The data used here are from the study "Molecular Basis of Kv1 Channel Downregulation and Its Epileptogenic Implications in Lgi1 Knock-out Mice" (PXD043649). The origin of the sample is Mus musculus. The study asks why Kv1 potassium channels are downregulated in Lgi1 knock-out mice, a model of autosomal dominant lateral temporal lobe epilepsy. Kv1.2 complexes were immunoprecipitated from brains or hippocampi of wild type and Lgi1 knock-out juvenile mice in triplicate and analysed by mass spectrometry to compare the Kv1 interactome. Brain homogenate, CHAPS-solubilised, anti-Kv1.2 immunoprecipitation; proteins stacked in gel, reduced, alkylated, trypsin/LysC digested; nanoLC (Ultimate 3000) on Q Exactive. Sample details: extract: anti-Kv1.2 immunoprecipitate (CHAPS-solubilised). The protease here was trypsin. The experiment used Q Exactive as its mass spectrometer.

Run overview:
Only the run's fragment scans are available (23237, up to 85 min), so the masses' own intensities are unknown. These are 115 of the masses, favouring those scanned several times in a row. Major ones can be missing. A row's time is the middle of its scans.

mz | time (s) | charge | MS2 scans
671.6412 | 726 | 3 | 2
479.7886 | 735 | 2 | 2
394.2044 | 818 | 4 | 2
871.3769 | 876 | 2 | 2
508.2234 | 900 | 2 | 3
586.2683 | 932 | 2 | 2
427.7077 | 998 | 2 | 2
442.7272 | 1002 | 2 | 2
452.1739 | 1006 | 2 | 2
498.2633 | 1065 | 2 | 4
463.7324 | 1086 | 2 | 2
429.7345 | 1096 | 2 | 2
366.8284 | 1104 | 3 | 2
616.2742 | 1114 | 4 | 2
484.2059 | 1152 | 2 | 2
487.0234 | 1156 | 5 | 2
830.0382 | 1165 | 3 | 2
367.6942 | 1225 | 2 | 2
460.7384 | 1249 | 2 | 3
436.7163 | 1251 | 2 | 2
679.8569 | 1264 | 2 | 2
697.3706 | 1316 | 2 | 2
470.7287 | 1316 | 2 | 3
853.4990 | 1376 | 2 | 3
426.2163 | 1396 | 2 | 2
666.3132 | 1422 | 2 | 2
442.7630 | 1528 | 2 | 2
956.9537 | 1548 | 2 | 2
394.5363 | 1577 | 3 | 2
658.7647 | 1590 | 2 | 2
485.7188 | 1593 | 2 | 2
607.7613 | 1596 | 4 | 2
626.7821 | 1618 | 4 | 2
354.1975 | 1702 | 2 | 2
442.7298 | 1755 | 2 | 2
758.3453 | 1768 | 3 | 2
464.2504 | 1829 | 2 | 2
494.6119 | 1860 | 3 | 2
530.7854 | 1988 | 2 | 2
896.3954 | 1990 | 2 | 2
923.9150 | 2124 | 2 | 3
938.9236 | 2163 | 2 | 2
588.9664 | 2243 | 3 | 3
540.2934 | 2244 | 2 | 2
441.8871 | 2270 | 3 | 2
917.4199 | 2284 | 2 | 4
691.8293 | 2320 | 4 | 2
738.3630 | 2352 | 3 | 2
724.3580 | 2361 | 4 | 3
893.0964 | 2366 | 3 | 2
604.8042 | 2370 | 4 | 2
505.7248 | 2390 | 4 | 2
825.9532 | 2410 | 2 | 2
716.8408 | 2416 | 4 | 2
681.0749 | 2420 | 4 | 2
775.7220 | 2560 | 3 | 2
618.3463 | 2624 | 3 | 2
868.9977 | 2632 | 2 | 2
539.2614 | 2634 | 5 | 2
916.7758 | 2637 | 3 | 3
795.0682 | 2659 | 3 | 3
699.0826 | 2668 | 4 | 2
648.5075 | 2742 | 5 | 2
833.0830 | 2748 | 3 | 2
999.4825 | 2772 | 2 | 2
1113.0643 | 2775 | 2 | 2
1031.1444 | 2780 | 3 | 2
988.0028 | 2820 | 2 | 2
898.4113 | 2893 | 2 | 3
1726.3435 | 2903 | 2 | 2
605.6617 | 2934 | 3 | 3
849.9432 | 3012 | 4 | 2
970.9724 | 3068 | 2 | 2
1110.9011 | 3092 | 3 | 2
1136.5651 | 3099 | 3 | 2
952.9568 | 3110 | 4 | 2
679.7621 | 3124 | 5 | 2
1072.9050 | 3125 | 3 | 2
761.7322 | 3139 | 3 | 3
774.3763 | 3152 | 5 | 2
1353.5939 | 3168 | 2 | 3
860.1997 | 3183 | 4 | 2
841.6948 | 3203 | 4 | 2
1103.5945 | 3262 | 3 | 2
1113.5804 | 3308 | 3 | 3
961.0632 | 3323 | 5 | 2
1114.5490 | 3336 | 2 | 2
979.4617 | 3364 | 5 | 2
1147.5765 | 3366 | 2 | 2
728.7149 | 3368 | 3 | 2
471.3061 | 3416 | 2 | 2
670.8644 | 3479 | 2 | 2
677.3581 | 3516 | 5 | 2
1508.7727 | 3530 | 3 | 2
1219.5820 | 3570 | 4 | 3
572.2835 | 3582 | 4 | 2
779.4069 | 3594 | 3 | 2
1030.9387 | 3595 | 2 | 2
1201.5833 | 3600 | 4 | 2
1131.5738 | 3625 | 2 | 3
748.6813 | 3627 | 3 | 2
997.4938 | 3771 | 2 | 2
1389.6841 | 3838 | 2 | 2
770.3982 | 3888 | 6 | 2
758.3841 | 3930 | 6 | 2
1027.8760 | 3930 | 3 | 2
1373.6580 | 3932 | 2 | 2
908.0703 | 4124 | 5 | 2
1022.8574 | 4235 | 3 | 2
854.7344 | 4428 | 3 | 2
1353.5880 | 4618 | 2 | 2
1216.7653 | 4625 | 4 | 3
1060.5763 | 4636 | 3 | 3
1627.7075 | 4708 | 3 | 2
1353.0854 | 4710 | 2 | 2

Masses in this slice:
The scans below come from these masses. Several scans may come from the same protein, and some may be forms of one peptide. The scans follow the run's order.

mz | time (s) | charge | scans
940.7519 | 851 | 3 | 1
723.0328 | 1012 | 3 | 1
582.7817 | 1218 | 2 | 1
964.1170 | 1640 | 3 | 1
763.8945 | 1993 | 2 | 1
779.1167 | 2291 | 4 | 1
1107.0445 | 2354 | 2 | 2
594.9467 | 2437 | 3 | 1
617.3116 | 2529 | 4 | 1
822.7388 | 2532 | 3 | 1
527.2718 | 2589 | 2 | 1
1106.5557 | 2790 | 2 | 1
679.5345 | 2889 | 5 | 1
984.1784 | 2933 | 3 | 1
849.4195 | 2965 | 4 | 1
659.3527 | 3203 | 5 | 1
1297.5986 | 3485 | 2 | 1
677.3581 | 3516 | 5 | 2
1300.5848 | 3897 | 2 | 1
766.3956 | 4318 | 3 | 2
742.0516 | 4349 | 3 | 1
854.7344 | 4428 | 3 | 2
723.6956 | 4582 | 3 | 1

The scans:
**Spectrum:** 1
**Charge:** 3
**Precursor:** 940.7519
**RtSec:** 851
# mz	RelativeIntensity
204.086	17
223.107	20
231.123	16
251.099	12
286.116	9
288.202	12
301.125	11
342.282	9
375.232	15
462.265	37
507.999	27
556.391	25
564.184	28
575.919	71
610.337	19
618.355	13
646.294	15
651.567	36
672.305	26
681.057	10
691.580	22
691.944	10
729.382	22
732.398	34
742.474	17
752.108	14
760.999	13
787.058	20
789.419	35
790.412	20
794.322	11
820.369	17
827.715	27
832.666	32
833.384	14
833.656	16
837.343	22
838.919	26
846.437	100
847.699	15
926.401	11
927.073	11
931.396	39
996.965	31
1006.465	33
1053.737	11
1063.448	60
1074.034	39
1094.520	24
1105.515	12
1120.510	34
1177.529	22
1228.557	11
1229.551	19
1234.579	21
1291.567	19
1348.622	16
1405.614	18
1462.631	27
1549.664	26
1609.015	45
Matched peaks:
288.202 → y2 +LR
375.232 → y3 +S
462.265 → y4 +S
618.355 → y6 +GV
732.398 → y8 +GG
789.419 → y9 +G
846.437 → y10 +G
1006.465 → y11 +C(cam)
1120.510 → y13 +GG
1177.529 → y14 +G
1291.567 → y16 +GG
646.294 → y16++
1405.614 → y18 +GG
1462.631 → y19 +G
1549.664 → y20 +S
251.099 → b2 +YS
672.305 → b6-H2O
223.107 → a2
Match: YSSSKHYSSSRSGGGGGGGGC(cam)GGGGGVSSLR at M+1 - 99%

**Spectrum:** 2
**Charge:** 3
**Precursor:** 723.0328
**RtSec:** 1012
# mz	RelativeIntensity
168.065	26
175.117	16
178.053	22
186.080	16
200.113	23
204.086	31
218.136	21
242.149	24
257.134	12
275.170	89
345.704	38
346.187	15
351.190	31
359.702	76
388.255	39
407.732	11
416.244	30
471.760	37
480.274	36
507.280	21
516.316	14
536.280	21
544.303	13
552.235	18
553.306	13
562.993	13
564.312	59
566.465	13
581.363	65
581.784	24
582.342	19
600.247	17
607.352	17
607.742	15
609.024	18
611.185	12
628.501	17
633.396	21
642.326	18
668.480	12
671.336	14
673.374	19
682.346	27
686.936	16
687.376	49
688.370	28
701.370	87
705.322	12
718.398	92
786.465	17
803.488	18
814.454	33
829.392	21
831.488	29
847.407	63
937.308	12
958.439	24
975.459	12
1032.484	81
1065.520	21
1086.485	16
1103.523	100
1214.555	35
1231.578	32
Matched peaks: none
Match: no confident match

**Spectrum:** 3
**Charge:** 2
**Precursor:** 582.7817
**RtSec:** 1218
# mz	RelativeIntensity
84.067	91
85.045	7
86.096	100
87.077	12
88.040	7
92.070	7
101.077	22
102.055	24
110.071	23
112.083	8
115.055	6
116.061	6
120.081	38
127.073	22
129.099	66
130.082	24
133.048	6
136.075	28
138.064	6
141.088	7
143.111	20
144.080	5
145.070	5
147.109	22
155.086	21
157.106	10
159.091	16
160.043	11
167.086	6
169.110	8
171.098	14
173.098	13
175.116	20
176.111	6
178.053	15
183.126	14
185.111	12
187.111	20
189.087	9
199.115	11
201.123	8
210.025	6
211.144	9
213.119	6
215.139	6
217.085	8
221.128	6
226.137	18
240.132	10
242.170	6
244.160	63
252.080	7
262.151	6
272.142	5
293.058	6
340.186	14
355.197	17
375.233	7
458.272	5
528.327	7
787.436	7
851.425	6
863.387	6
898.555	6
Matched peaks:
175.116 → y1 +R
863.387 → y9
189.087 → b2 +TS
86.096 → Imm-L/I
88.040 → Imm-D
Match: TSLSSSDGTGPR - 20% or RDDRSWSSR - 5%
More than one sequence is compatible with the scan.

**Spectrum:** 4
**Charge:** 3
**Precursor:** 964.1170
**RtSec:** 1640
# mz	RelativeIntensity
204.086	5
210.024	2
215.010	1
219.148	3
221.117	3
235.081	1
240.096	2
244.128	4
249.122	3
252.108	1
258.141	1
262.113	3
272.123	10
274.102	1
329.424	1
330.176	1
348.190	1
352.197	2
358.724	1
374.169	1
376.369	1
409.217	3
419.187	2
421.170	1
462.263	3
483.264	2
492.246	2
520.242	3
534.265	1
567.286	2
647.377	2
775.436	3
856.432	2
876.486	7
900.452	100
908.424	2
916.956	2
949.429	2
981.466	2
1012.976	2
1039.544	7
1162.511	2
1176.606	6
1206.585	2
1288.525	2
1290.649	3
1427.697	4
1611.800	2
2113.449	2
Matched peaks:
462.263 → y4
647.377 → y5 +K(cam)
775.436 → y6 +Q
876.486 → y7 +T
1039.544 → y8 +Y
1176.606 → y9 +H
1290.649 → y10 +N
1427.697 → y11 +H
1611.800 → y13 +AL
1012.976 → y16++ +M(ox)HE
272.123 → b3 +GDV
419.187 → b4 +F
520.242 → b5 +T
244.128 → a3
330.176 → int VFT-H2O
348.190 → int VFT
Match: GDVFTC(cam)SVM(ox)HEALHNHYTQK(cam)SISR - 90%

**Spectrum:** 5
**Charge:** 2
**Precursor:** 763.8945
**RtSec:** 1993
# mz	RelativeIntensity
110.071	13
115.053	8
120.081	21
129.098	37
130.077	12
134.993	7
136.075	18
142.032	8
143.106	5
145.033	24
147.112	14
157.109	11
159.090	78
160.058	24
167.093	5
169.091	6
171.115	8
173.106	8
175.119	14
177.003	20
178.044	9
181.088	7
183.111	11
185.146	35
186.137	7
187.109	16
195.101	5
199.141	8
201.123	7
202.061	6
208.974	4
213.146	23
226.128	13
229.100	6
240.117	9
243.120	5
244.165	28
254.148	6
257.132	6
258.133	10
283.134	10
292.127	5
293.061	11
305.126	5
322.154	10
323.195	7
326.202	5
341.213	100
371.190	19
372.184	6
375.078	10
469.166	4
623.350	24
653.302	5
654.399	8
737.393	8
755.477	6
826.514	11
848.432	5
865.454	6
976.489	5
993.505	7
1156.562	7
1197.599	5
Matched peaks:
147.112 → y1 +K
244.165 → y2 +P
341.213 → y3 +P
623.350 → y6 +PGQ
737.393 → y7 +N
865.454 → y8 +Q
993.505 → y9 +Q
201.123 → b2 +LS
848.432 → y8-NH3
976.489 → y9-NH3
183.111 → b2-H2O
120.081 → Imm-F
159.090 → Imm-W
Match: LSWFQQNPGQPPK - 75%

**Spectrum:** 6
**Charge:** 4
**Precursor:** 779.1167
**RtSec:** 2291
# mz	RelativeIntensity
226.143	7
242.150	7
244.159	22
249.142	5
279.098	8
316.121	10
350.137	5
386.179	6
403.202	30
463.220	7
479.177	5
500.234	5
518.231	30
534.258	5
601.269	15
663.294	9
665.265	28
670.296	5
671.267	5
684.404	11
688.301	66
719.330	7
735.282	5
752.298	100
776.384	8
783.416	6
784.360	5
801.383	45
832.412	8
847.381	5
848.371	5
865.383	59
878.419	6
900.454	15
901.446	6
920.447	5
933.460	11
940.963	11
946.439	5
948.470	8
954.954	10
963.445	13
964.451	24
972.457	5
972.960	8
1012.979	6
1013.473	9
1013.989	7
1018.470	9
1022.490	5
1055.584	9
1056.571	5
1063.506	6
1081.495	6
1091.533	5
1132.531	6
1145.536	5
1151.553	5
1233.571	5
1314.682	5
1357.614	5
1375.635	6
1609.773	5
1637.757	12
Matched peaks:
403.202 → y3 +NNR
518.231 → y4 +D
665.265 → y5 +M(ox)
752.298 → y6 +S
865.383 → y7 +L
386.179 → y3-NH3
601.269 → y5-CH4SO
688.301 → y6-CH4SO
801.383 → y7-CH4SO
1145.536 → y20-H2O++
350.137 → int YDA
463.220 → int LYDA
479.177 → int YDAE
Match: TLYDAELSQLQQDVTDTN(deam)VILSM(ox)DNNR - 25% or TLYDAELSQLQQDVTDTNVILSM(ox)DNNR at M+1 - 15% or TLYDAELSQLQ(deam)QDVTDTNVILSM(ox)DNNR - 5% or TLYDAELSQ(deam)LQQDVTDTNVILSM(ox)DNNR - 5%
The extra dalton could be deamidation or an isotope peak.

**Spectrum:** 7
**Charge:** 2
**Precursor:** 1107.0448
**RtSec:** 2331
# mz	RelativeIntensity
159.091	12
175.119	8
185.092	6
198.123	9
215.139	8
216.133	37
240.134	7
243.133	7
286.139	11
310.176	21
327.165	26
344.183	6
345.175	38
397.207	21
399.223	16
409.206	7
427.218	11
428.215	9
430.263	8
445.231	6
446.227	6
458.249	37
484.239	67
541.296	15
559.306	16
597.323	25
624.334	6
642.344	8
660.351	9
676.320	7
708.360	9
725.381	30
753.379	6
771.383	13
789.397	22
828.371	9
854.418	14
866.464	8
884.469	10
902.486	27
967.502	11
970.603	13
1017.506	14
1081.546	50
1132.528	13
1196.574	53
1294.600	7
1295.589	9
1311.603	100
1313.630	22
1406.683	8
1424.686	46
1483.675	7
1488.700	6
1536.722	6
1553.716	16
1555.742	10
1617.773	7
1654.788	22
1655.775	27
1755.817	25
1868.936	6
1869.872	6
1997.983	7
Matched peaks:
310.176 → y2 +YK
397.207 → y3 +S
484.239 → y4 +S
597.323 → y5 +I
725.381 → y6 +Q
854.418 → y7 +E
967.502 → y8 +I
1081.546 → y9 +N
1196.574 → y10 +N(deam)
1311.603 → y11 +D
1424.686 → y12 +I
1553.716 → y13 +E
1654.788 → y14 +T
1755.817 → y15 +T
216.133 → b2 +SK
345.175 → b3 +E
559.306 → b5 +LT
660.351 → b6 +T
789.397 → b7 +E
902.486 → b8 +I
1017.506 → b9 +D
1132.528 → b10 +N(deam)
1488.700 → b13 +NIE
708.360 → y6-NH3
1406.683 → y12-H2O
198.123 → b2-H2O
327.165 → b3-H2O
541.296 → b5-H2O
642.344 → b6-H2O
771.383 → b7-H2O
884.469 → b8-H2O
215.139 → int LT
243.133 → int EL
344.183 → int ELT
445.231 → int ELTT
Match: SKELTTEIDN(deam)NIEQISSYK - 99%

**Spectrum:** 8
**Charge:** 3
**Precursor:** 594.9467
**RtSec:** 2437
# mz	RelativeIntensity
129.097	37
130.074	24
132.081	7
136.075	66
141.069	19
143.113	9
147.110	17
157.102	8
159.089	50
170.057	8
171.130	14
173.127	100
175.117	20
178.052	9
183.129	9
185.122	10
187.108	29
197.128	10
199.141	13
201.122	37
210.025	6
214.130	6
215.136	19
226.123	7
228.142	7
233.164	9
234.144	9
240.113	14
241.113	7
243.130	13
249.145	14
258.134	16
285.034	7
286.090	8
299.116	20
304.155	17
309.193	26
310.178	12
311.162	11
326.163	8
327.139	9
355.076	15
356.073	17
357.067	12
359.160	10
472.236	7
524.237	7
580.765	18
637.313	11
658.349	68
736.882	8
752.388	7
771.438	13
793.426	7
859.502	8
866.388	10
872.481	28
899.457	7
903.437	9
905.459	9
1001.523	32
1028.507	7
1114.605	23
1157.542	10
Matched peaks:
147.110 → y1 +K
310.178 → y2 +Y
752.388 → y6
899.457 → y7 +F
1028.507 → y8 +E
1157.542 → y9 +E
136.075 → Imm-Y
Match: ADYYLEEFKENAYK - 90%

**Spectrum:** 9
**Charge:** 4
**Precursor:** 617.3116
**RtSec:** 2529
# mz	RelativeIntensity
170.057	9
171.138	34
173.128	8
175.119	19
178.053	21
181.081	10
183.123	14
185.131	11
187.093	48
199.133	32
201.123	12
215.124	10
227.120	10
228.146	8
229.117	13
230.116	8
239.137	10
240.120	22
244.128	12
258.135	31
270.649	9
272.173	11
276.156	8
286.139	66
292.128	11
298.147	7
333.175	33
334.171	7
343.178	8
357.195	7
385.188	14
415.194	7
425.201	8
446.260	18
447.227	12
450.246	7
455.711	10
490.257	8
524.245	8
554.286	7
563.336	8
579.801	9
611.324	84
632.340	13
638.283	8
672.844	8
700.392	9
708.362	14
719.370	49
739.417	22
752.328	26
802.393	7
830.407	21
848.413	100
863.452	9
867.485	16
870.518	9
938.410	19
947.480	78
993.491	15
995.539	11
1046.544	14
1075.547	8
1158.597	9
Matched peaks:
175.119 → y1 +R
272.173 → y2 +P
611.324 → y6
739.417 → y7 +K
867.485 → y8 +Q
995.539 → y9 +Q
1158.597 → y10 +Y
579.801 → y10++
672.844 → y11++ +W
708.362 → y12++ +A
524.245 → b5
638.283 → b6 +N
752.328 → b7 +N
938.410 → b8 +W
Match: ASDHINNWLAWYQQKPGNAPR - 99%

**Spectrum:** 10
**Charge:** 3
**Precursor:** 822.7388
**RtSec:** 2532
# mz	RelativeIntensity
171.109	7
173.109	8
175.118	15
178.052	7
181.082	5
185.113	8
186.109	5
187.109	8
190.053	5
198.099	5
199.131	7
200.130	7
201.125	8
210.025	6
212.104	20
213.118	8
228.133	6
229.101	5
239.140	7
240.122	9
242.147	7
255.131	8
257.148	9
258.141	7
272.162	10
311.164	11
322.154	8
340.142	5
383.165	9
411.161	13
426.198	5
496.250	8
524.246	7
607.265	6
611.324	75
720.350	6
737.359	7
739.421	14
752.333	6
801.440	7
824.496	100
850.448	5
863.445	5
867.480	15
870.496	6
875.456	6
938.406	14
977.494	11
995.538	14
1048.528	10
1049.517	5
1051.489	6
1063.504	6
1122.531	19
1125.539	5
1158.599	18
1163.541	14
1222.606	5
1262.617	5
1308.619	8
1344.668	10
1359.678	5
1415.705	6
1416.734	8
Same neutral mass as scan 9, at another charge and at about the same time. The peaks in common include that scan's b7, b8, y1, y6, y7, y8, y9 and y10.
Matched peaks:
175.118 → y1 +R
611.324 → y6
739.421 → y7 +K
867.480 → y8 +Q
995.538 → y9 +Q
1158.599 → y10 +Y
1344.668 → y11 +W
1415.705 → y12 +A
411.161 → b4
524.246 → b5 +I
752.333 → b7 +NN
938.406 → b8 +W
1051.489 → b9 +L
1122.531 → b10 +A
1308.619 → b11 +W
850.448 → y8-NH3
383.165 → a4
496.250 → a5
Match: ASDHINNWLAWYQQKPGNAPR - 99%

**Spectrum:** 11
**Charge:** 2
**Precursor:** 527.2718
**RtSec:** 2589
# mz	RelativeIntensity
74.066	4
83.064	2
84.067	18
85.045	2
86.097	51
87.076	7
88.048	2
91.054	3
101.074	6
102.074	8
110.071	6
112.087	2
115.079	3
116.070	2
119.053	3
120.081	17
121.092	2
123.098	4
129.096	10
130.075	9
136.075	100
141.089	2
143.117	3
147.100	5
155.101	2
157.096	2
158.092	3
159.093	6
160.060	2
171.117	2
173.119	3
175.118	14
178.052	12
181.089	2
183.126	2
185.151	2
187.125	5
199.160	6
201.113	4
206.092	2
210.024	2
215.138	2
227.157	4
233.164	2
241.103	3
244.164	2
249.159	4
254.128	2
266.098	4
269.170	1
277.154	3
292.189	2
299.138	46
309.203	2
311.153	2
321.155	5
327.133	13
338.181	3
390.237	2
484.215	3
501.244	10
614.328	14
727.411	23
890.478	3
Matched peaks:
175.118 → y1 +R
338.181 → y2 +Y
501.244 → y3 +Y
614.328 → y4 +L
727.411 → y5 +L
890.478 → y6 +Y
327.133 → b2 +YY
158.092 → y1-NH3
321.155 → y2-NH3
484.215 → y3-NH3
299.138 → a2
249.159 → int YL-CO
277.154 → int YL
390.237 → int YLL
86.097 → Imm-L/I
112.087 → Imm-R-NH3
136.075 → Imm-Y
Match: YYLLYYR - 99%

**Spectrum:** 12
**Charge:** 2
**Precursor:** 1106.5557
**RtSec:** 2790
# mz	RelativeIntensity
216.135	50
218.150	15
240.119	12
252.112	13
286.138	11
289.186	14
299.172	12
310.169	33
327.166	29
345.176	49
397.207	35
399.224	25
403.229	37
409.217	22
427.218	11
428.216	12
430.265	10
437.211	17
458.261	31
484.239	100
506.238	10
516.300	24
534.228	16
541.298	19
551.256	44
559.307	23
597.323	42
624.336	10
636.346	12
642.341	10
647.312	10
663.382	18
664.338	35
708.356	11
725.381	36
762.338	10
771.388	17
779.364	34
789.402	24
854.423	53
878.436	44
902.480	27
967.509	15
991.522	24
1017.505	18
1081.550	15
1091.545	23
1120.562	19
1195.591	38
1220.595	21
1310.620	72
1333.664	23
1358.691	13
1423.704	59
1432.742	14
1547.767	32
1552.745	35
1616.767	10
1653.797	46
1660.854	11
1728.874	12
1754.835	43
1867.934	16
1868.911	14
Compared with scan 7, the neutral mass is about 0.98 Da lighter. The peaks in common include scan 7's b9, y3, y4, y5, y6, y7, y8 and y9. Moved by the same mass: that scan's y10 to 1195.591, y11 to 1310.620, y12 to 1423.704, y13 to 1552.745, y14 to 1653.797.
Matched peaks:
397.207 → y3 +SYK
484.239 → y4 +S
597.323 → y5 +I
725.381 → y6 +Q
854.423 → y7 +E
967.509 → y8 +I
1081.550 → y9 +N
1195.591 → y10 +N
1310.620 → y11 +D
1423.704 → y12 +I
1552.745 → y13 +E
1653.797 → y14 +T
1754.835 → y15 +T
1867.934 → y16 +L
216.135 → b2 +SK
345.176 → b3 +E
458.261 → b4 +L
559.307 → b5 +T
789.402 → b7 +TE
902.480 → b8 +I
1017.505 → b9 +D
1728.874 → b15
708.356 → y6-NH3
327.166 → b3-H2O
541.298 → b5-H2O
642.341 → b6-H2O
771.388 → b7-H2O
430.265 → a4
Match: SKELTTEIDNNIEQISSYK - 99%

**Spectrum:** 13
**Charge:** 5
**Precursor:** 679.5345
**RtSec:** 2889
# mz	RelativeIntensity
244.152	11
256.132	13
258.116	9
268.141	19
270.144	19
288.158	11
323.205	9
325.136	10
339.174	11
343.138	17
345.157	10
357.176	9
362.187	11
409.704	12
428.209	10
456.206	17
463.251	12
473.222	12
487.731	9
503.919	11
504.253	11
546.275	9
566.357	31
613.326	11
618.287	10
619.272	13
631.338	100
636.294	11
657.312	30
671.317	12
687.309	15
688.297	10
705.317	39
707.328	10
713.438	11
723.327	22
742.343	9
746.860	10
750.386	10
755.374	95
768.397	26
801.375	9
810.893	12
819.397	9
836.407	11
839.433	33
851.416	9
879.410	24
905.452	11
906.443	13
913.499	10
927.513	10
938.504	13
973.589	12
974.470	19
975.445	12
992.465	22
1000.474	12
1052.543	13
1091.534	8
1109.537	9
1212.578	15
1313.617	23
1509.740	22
Matched peaks:
463.251 → y4
631.338 → y6 +PA
768.397 → y7 +H
839.433 → y8 +A
938.504 → y9 +V
1052.543 → y10 +N
1212.578 → y11 +C(cam)
1313.617 → y12 +T
657.312 → y12++
1509.740 → y14 +PV
755.374 → y14++
503.919 → y14+++
819.397 → y15++ +Q
906.443 → y17++ +SS
1000.474 → y19++ +TS
974.470 → y28+++
636.294 → b6
723.327 → b7 +S
836.407 → b8 +L
1109.537 → b11 +SSV
613.326 → y6-H2O
750.386 → y7-H2O
746.860 → y14-NH3++
810.893 → y15-NH3++
456.206 → b5-NH3
618.287 → b6-H2O
619.272 → b6-NH3
705.317 → b7-H2O
992.465 → b10-H2O
1091.534 → b11-H2O
270.144 → int PAT
671.317 → int PVTC(cam)NV
504.253 → y14+++ 13C
Match: QSSGLYSLSSVVSVTSSSQPVTC(cam)NVAHPATNTK - 99%

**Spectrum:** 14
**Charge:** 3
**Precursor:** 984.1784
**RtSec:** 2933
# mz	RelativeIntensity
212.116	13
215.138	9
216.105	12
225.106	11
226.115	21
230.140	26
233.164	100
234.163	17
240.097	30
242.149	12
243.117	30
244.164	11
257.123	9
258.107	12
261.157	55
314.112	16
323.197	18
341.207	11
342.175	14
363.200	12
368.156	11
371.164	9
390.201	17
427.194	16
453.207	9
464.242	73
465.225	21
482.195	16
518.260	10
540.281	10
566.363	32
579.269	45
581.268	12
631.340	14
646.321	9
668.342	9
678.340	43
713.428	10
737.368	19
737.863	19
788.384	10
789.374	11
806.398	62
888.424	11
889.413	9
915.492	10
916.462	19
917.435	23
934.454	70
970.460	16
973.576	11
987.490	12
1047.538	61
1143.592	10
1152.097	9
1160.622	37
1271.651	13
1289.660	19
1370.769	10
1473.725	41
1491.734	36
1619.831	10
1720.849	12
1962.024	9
Matched peaks:
668.342 → y6
261.157 → b2 +FL
390.201 → b3 +E
518.260 → b4 +Q
646.321 → b5 +Q
888.424 → b7 +NQ
987.490 → b8 +V
631.340 → y11-H2O++
970.460 → b8-NH3
233.164 → a2
Match: FLEQQNQVLRTKWELLQQLDVGSR with a sodium ion in place of a proton (+21.982 Da); the site is not settled - 35%

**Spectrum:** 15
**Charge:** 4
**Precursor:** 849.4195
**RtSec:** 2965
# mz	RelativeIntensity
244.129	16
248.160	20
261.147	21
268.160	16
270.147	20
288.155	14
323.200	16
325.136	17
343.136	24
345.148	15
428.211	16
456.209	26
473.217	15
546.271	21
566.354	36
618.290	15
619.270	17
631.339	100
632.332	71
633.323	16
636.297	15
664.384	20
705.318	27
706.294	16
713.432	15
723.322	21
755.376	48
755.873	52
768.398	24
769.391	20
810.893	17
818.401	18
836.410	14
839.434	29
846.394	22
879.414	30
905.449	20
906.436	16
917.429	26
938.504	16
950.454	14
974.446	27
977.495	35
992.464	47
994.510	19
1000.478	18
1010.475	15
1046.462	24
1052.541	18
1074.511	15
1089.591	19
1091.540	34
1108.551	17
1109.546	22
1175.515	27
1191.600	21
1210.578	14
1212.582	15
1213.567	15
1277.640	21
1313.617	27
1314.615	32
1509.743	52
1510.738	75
Matched peaks:
248.160 → y2 +TK
631.339 → y6
768.398 → y7 +H
839.434 → y8 +A
938.504 → y9 +V
1052.541 → y10 +N
1212.582 → y11 +C(cam)
1313.617 → y12 +T
1509.743 → y14 +PV
755.376 → y14++
906.436 → y17++ +SSQ
1000.478 → y19++ +TS
636.297 → b6
723.322 → b7 +S
836.410 → b8 +L
1010.475 → b10 +SS
1109.546 → b11 +V
810.893 → y15-NH3++
456.209 → b5-NH3
618.290 → b6-H2O
619.270 → b6-NH3
705.318 → b7-H2O
818.401 → b8-H2O
992.464 → b10-H2O
1091.540 → b11-H2O
1277.640 → b13-H2O
288.155 → int SLS
755.873 → y14++ 13C
1314.615 → y12 13C
1510.738 → y14 13C
Match: QSSGLYSLSSVVSVTSSSQPVTC(cam)NVAHPATNTK at M+1 - 85%

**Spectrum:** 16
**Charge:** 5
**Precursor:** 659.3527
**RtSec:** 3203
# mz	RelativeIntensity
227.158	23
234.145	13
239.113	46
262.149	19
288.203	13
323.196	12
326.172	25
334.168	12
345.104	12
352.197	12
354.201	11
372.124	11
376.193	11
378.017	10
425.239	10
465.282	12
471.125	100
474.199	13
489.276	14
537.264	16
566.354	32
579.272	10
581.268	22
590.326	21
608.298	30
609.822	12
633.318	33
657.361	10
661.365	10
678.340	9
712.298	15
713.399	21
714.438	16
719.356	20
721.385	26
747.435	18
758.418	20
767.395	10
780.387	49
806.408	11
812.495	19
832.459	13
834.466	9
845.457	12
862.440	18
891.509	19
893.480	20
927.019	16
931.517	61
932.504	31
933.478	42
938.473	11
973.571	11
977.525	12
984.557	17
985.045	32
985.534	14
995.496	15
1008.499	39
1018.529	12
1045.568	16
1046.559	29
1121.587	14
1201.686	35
Matched peaks:
262.149 → y2 +SR
376.193 → y3 +N
489.276 → y4 +L
590.326 → y5 +T
661.365 → y6 +A
758.418 → y7 +P
845.457 → y8 +S
1045.568 → y10 +LS
465.282 → b4
806.408 → b7 +PN(-nh3)F
985.534 → y18-H2O++
537.264 → b10-H2O++
Match: IITHPN(-nh3)FNGNTLDNDIMLIKLSSPATLNSR - 10% or IITHPNFNGNTLDN(-nh3)DIMLIKLSSPATLNSR - 10% or IITHPNFN(-nh3)GNTLDNDIMLIKLSSPATLNSR - 5% or IITHPNFNGN(-nh3)TLDNDIMLIKLSSPATLNSR - 5%
Same sequence; the site is what is uncertain.

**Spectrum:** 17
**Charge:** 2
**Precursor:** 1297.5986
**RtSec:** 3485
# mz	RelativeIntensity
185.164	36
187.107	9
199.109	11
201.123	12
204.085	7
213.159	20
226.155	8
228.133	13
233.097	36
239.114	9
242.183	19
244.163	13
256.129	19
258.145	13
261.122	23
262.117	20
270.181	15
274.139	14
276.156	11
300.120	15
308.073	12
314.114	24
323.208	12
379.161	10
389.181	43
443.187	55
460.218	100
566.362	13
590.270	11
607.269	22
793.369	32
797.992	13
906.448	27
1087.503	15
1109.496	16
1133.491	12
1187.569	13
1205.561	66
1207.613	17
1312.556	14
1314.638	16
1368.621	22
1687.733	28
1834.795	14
Matched peaks:
276.156 → y2 +EK
607.269 → y4 +EW(ox)
793.369 → y6 +SV
906.448 → y7 +I
1205.561 → y10 +PSD
1368.621 → y11 +Y
187.107 → b2 +SV
274.139 → b3 +S
258.145 → y2-H2O
460.218 → y3-H2O
256.129 → b3-H2O
300.120 → int PSD
Match: SVSLTC(cam)M(ox)INGFYPSDISVEW(ox)EK - 40%

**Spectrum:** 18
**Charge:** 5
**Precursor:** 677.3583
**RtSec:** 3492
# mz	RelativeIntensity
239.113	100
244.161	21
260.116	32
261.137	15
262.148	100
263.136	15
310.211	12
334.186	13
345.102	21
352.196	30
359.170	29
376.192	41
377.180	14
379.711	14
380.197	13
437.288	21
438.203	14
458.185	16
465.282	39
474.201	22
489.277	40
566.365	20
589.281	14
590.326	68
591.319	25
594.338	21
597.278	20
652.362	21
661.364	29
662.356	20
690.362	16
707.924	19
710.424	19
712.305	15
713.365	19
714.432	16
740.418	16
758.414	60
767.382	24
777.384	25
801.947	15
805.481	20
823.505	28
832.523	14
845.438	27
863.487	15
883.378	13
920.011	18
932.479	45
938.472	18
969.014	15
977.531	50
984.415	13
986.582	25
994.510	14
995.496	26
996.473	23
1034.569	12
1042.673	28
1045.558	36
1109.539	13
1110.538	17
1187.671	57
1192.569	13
Matched peaks:
262.148 → y2 +SR
376.192 → y3 +N
489.277 → y4 +L
590.326 → y5 +T
661.364 → y6 +A
758.414 → y7 +P
379.711 → y7++
845.438 → y8 +S
932.479 → y9 +S
1045.558 → y10 +L
465.282 → b4
994.510 → b9
359.170 → y3-NH3
310.211 → b3-H2O
1192.569 → b11-NH3
767.382 → b14-H2O++
437.288 → a4
334.186 → int ITH-H2O
352.196 → int ITH
Match: IITHPNFNGNTLDND(cam)IM(ox)LIKLSSPATLNSR - 15% or IITHPNFNGNTLD(cam)NDIM(ox)LIKLSSPATLNSR - 15% or IITHPNFNGNTLDNDIM(ox)LIK(cam)LSSPATLNSR - 10%
Same sequence; the site is what is uncertain.

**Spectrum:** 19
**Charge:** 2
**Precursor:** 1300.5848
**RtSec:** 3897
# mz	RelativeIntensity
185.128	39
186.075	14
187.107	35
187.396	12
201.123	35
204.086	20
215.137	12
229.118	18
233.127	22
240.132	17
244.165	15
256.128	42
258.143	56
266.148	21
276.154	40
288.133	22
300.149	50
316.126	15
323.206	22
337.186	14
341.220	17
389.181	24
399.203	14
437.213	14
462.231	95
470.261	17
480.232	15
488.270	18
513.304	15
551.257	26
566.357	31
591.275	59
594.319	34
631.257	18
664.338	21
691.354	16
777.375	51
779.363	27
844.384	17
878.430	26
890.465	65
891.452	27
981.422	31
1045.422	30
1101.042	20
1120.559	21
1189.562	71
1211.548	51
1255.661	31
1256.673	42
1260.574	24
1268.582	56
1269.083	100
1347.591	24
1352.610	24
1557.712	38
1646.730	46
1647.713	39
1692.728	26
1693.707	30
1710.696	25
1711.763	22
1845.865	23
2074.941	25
Matched peaks:
276.154 → y2 +EK
462.231 → y3 +W
591.275 → y4 +E
777.375 → y6 +SV
890.465 → y7 +I
1211.548 → y10 +PSD(na)
1692.728 → y14
187.107 → b2 +SV
488.270 → b5 +SLT
1710.696 → b15
258.143 → y2-H2O
256.128 → b3-H2O
470.261 → b5-H2O
2074.941 → b19-CH4SO
1268.582 → precursor-CH4SO++
1269.083 → precursor-CH4SO++ 13C
Match: SVSLTC(cam)M(ox)INGFYPSDISVEWEK, carrying a sodium ion in place of a proton (+21.982 Da) at an undetermined site - 40%

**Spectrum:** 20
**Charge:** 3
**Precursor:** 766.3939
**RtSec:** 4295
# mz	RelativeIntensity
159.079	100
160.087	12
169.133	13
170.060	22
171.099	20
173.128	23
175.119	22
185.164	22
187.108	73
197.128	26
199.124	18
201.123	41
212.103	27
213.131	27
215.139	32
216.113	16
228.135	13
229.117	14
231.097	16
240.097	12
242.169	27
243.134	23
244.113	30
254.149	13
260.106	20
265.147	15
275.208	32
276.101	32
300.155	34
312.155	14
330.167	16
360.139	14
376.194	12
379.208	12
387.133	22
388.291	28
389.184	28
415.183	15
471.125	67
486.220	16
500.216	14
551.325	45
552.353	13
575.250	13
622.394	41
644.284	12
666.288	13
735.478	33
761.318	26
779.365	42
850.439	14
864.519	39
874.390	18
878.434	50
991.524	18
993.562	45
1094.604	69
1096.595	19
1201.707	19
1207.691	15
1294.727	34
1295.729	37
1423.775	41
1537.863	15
Matched peaks:
275.208 → y2 +KK
388.291 → y3 +L
622.394 → y5 +AY
735.478 → y6 +L
864.519 → y7 +E
993.562 → y8 +E
1094.604 → y9 +T
1207.691 → y10 +L
1294.727 → y11 +S
1423.775 → y12 +E
300.155 → b3 +ADL
486.220 → b4 +E(cam)
761.318 → b6 +M(ox)Q
874.390 → b7 +I
159.079 → a2
312.155 → int IES-H2O
330.167 → int IES
360.139 → int TEE
389.184 → int M(ox)QI
415.183 → int DLE(cam)
575.250 → int LE(cam)M(ox)Q
1295.729 → y11 13C
Match: ADLE(cam)M(ox)QIESLTEELAYLKK - 65%

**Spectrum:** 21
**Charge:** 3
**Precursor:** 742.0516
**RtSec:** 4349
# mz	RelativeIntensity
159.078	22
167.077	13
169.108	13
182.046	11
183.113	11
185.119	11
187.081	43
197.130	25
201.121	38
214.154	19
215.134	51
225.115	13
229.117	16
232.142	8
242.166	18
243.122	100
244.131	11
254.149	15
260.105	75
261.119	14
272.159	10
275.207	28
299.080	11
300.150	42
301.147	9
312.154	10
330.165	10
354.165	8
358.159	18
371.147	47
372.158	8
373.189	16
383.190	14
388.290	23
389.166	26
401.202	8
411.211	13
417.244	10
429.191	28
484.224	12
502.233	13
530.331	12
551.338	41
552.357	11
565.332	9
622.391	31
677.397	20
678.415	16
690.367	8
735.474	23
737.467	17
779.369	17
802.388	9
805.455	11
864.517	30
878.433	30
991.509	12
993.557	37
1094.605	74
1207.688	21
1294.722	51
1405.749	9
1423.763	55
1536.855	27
Matched peaks:
275.207 → y2 +KK
388.290 → y3 +L
622.391 → y5 +AY
735.474 → y6 +L
864.517 → y7 +E
993.557 → y8 +E
1094.605 → y9 +T
1207.688 → y10 +L
1294.722 → y11 +S
1423.763 → y12 +E
1536.855 → y13 +I
1405.749 → y12-H2O
159.078 → a2
272.159 → a3
312.154 → int IES-H2O
330.165 → int IES
358.159 → int DLE
373.189 → int MQI
502.233 → int LEMQ
Match: ADLEMQIESLTEELAYLKK - 99%

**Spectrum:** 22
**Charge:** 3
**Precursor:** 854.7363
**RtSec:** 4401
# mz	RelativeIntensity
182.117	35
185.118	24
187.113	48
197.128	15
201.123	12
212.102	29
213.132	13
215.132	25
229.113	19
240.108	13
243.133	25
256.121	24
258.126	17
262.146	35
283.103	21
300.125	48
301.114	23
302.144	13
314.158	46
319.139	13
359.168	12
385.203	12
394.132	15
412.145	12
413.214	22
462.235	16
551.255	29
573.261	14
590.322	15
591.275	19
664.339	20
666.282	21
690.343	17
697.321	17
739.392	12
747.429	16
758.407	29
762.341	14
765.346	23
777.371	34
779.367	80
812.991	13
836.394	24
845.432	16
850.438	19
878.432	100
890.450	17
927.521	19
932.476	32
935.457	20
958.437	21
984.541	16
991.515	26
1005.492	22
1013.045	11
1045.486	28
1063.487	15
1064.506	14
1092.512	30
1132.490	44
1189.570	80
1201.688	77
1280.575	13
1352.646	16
Matched peaks:
462.235 → y3 +WEK
591.275 → y4 +E
690.343 → y5 +V
777.371 → y6 +S
890.450 → y7 +I
1005.492 → y8 +D
1092.512 → y9 +S
1189.570 → y10 +P
1352.646 → y11 +Y
1063.487 → b10
573.261 → y4-H2O
1045.486 → b10-H2O
Match: SVSLTC(cam)MINGFYPSDISVEWEK - 90%

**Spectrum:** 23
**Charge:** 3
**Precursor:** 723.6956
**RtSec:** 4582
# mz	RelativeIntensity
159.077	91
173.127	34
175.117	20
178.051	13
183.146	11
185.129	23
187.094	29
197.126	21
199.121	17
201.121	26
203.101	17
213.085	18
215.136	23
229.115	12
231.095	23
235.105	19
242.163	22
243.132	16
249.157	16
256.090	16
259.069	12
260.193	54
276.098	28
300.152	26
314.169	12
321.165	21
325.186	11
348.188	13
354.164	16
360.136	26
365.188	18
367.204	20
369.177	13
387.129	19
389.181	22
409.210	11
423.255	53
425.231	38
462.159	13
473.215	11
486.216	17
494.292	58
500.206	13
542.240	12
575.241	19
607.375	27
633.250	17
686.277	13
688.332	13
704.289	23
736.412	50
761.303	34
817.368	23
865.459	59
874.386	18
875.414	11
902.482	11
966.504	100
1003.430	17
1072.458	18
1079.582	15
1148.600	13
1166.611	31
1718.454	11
Matched peaks:
260.193 → y2 +LK
423.255 → y3 +Y
494.292 → y4 +A
607.375 → y5 +L
736.412 → y6 +E
865.459 → y7 +E
966.504 → y8 +T
1079.582 → y9 +L
1166.611 → y10 +S
300.152 → b3 +ADL
486.216 → b4 +E(cam)
633.250 → b5 +M(ox)
761.303 → b6 +Q
874.386 → b7 +I
1003.430 → b8 +E
1148.600 → y10-H2O
1072.458 → b9-H2O
159.077 → a2
173.127 → int SL-CO
197.126 → int LT-H2O
201.121 → int SL
203.101 → int TE-CO
213.085 → int TE-H2O
215.136 → int LT
229.115 → int DL
231.095 → int TE
235.105 → int AY
243.132 → int IE
276.098 → int M(ox)Q
314.169 → int ELA
348.188 → int LAY
360.136 → int TEE
389.181 → int M(ox)QI
462.159 → int E(cam)M(ox)Q
473.215 → int LTEE
575.241 → int LE(cam)M(ox)Q
Match: ADLE(cam)M(ox)QIESLTEELAYLK - 70%

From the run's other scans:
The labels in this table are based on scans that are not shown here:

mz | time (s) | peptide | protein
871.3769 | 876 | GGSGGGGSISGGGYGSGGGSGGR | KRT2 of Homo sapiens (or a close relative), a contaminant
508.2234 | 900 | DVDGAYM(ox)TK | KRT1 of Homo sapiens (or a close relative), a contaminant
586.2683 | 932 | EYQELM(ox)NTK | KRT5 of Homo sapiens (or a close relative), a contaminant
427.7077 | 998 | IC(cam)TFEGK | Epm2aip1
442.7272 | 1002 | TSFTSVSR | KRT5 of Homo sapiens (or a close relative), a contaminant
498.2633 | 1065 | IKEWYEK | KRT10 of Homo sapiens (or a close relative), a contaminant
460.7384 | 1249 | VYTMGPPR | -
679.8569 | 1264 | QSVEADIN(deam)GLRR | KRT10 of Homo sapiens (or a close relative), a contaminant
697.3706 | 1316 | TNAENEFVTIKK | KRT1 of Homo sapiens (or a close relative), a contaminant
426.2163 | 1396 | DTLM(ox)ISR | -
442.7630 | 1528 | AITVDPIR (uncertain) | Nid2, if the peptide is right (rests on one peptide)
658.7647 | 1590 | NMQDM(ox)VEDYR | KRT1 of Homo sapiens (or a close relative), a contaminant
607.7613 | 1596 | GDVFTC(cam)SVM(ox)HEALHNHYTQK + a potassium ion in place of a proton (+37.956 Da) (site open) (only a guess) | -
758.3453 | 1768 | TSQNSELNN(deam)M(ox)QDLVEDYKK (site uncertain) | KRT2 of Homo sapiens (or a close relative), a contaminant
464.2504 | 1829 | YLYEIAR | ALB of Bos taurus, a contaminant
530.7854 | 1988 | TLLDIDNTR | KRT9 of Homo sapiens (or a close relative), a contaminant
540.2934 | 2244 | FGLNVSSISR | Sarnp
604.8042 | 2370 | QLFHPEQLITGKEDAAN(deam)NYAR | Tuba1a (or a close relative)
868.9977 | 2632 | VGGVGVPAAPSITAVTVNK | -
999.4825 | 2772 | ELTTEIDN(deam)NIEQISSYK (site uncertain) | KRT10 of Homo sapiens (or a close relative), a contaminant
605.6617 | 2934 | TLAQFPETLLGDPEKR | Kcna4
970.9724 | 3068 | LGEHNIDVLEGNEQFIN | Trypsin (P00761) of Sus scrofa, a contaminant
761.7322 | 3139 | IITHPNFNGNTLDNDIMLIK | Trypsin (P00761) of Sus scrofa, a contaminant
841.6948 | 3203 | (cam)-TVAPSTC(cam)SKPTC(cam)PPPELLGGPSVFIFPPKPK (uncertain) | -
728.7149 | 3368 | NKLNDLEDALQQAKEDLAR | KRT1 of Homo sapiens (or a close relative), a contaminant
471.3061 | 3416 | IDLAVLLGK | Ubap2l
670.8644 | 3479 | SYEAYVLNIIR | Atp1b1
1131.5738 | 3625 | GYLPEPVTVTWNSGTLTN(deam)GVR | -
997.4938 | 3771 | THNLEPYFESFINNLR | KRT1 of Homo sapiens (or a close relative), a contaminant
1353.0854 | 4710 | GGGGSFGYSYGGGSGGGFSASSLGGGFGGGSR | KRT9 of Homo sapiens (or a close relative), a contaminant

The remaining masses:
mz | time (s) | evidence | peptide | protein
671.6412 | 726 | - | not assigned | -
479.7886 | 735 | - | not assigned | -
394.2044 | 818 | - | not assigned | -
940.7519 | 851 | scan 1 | YSSSKHYSSSRSGGGGGGGGC(cam)GGGGGVSSLR at M+1 | KRT10 of Homo sapiens (or a close relative), a contaminant
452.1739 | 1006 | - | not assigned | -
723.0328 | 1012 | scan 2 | not assigned | -
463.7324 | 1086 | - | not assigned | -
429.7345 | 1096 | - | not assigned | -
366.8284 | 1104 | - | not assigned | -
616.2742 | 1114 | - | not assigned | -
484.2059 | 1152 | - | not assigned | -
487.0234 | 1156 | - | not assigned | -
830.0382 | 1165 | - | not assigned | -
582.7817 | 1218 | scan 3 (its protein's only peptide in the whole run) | TSLSSSDGTGPR (only a guess) | Spats1, if the peptide is right (rests on one peptide)
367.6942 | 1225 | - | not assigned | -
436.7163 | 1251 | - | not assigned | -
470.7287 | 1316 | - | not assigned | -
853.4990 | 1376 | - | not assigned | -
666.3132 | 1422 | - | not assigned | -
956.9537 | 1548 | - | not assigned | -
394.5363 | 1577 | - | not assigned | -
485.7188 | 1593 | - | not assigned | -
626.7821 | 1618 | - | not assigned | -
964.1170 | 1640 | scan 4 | GDVFTC(cam)SVM(ox)HEALHNHYTQK(cam)SISR | -
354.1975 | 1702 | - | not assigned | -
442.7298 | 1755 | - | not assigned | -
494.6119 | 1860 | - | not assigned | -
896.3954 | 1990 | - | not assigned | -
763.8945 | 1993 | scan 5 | LSWFQQNPGQPPK (uncertain) | -
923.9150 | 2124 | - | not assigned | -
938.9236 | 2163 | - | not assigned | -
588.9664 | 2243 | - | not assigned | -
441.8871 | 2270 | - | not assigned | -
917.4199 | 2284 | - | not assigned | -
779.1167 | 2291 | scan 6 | TLYDAELSQLQQDVTDTN(deam)VILSM(ox)DNNR (only a guess) | Krt2 (or a close relative), a contaminant, if the peptide is right
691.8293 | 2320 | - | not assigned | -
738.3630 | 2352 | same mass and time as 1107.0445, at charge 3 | SKELTTEIDN(deam)NIEQISSYK | KRT10 of Homo sapiens (or a close relative), a contaminant
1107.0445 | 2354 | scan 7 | SKELTTEIDN(deam)NIEQISSYK | KRT10 of Homo sapiens (or a close relative), a contaminant
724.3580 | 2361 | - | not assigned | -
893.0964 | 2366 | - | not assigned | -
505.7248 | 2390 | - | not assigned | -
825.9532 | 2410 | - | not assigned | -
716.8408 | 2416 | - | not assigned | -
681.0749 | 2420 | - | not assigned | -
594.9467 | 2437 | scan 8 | ADYYLEEFKENAYK | Pcmtd2
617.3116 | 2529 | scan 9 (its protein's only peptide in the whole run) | ASDHINNWLAWYQQKPGNAPR | Igkv13-85 (rests on one peptide)
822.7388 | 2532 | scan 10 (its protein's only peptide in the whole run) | ASDHINNWLAWYQQKPGNAPR | Igkv13-85 (rests on one peptide)
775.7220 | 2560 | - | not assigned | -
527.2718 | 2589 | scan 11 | YYLLYYR | Pcmtd2
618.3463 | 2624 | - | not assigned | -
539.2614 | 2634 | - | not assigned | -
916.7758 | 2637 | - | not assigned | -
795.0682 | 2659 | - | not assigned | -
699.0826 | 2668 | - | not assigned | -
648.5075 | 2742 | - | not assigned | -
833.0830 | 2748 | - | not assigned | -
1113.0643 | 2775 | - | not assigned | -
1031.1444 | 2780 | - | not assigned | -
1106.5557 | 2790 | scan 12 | SKELTTEIDNNIEQISSYK | KRT10 of Homo sapiens (or a close relative), a contaminant
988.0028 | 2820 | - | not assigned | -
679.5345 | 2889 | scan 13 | QSSGLYSLSSVVSVTSSSQPVTC(cam)NVAHPATNTK | -
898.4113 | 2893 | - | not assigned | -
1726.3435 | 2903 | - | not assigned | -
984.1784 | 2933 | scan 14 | FLEQQNQVLRTKWELLQQLDVGSR and a sodium ion in place of a proton (+21.982 Da), position not fixed by the fragments (only a guess) | Krt2 (or a close relative), a contaminant, if the peptide is right
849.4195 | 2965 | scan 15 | QSSGLYSLSSVVSVTSSSQPVTC(cam)NVAHPATNTK at M+1 | -
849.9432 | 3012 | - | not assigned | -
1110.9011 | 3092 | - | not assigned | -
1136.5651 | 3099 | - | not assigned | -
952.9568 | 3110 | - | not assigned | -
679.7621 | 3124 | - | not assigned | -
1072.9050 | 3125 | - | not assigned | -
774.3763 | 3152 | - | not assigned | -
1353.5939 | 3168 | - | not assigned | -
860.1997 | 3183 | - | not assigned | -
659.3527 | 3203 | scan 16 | IITHPN(-nh3)FNGNTLDNDIMLIKLSSPATLNSR (only a guess) | Trypsin (P00761) of Sus scrofa, a contaminant, if the peptide is right
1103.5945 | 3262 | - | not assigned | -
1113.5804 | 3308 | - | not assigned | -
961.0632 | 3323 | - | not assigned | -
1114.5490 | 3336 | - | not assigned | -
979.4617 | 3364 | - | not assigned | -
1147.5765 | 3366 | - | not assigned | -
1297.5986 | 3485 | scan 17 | SVSLTC(cam)M(ox)INGFYPSDISVEW(ox)EK (only a guess) | -
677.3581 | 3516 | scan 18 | IITHPNFNGNTLDND(cam)IM(ox)LIKLSSPATLNSR (only a guess) | Trypsin (P00761) of Sus scrofa, a contaminant, if the peptide is right
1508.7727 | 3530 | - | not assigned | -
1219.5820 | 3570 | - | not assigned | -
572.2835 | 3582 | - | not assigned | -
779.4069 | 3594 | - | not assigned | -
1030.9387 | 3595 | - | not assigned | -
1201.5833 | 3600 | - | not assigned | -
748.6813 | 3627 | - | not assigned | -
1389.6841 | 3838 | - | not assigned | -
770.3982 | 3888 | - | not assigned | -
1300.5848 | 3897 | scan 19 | SVSLTC(cam)M(ox)INGFYPSDISVEWEK + a sodium ion in place of a proton (+21.982 Da) (site open) (only a guess) | -
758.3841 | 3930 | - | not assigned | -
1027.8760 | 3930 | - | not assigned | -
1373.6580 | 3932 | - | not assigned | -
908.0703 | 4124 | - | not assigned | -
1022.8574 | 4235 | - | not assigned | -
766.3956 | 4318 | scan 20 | ADLE(cam)M(ox)QIESLTEELAYLKK (uncertain) | KRT10 of Homo sapiens (or a close relative), a contaminant, if the peptide is right
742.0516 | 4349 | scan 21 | ADLEMQIESLTEELAYLKK | KRT10 of Homo sapiens (or a close relative), a contaminant
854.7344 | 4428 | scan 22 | SVSLTC(cam)MINGFYPSDISVEWEK | -
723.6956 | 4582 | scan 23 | ADLE(cam)M(ox)QIESLTEELAYLK (uncertain) | KRT10 of Homo sapiens (or a close relative), a contaminant, if the peptide is right
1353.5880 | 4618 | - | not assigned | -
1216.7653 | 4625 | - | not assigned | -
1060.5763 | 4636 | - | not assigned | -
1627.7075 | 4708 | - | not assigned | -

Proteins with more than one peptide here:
- Scans 1, 7, 12 and 21: 3 peptides of Keratin, type I cytoskeletal 10 (KRT10, P13645, Homo sapiens), a common contaminant. These scans cover residues 5-35, 267-285 and 344-362 of its 584 residues. Scans 20 and 23 may belong here too.
- Scans 8 and 11: 2 peptides of Protein-L-isoaspartate O-methyltransferase domain-containing protein 2 (Pcmtd2, Q8BHD8). These scans cover residues 39-52 and 351-357 of its 359 residues.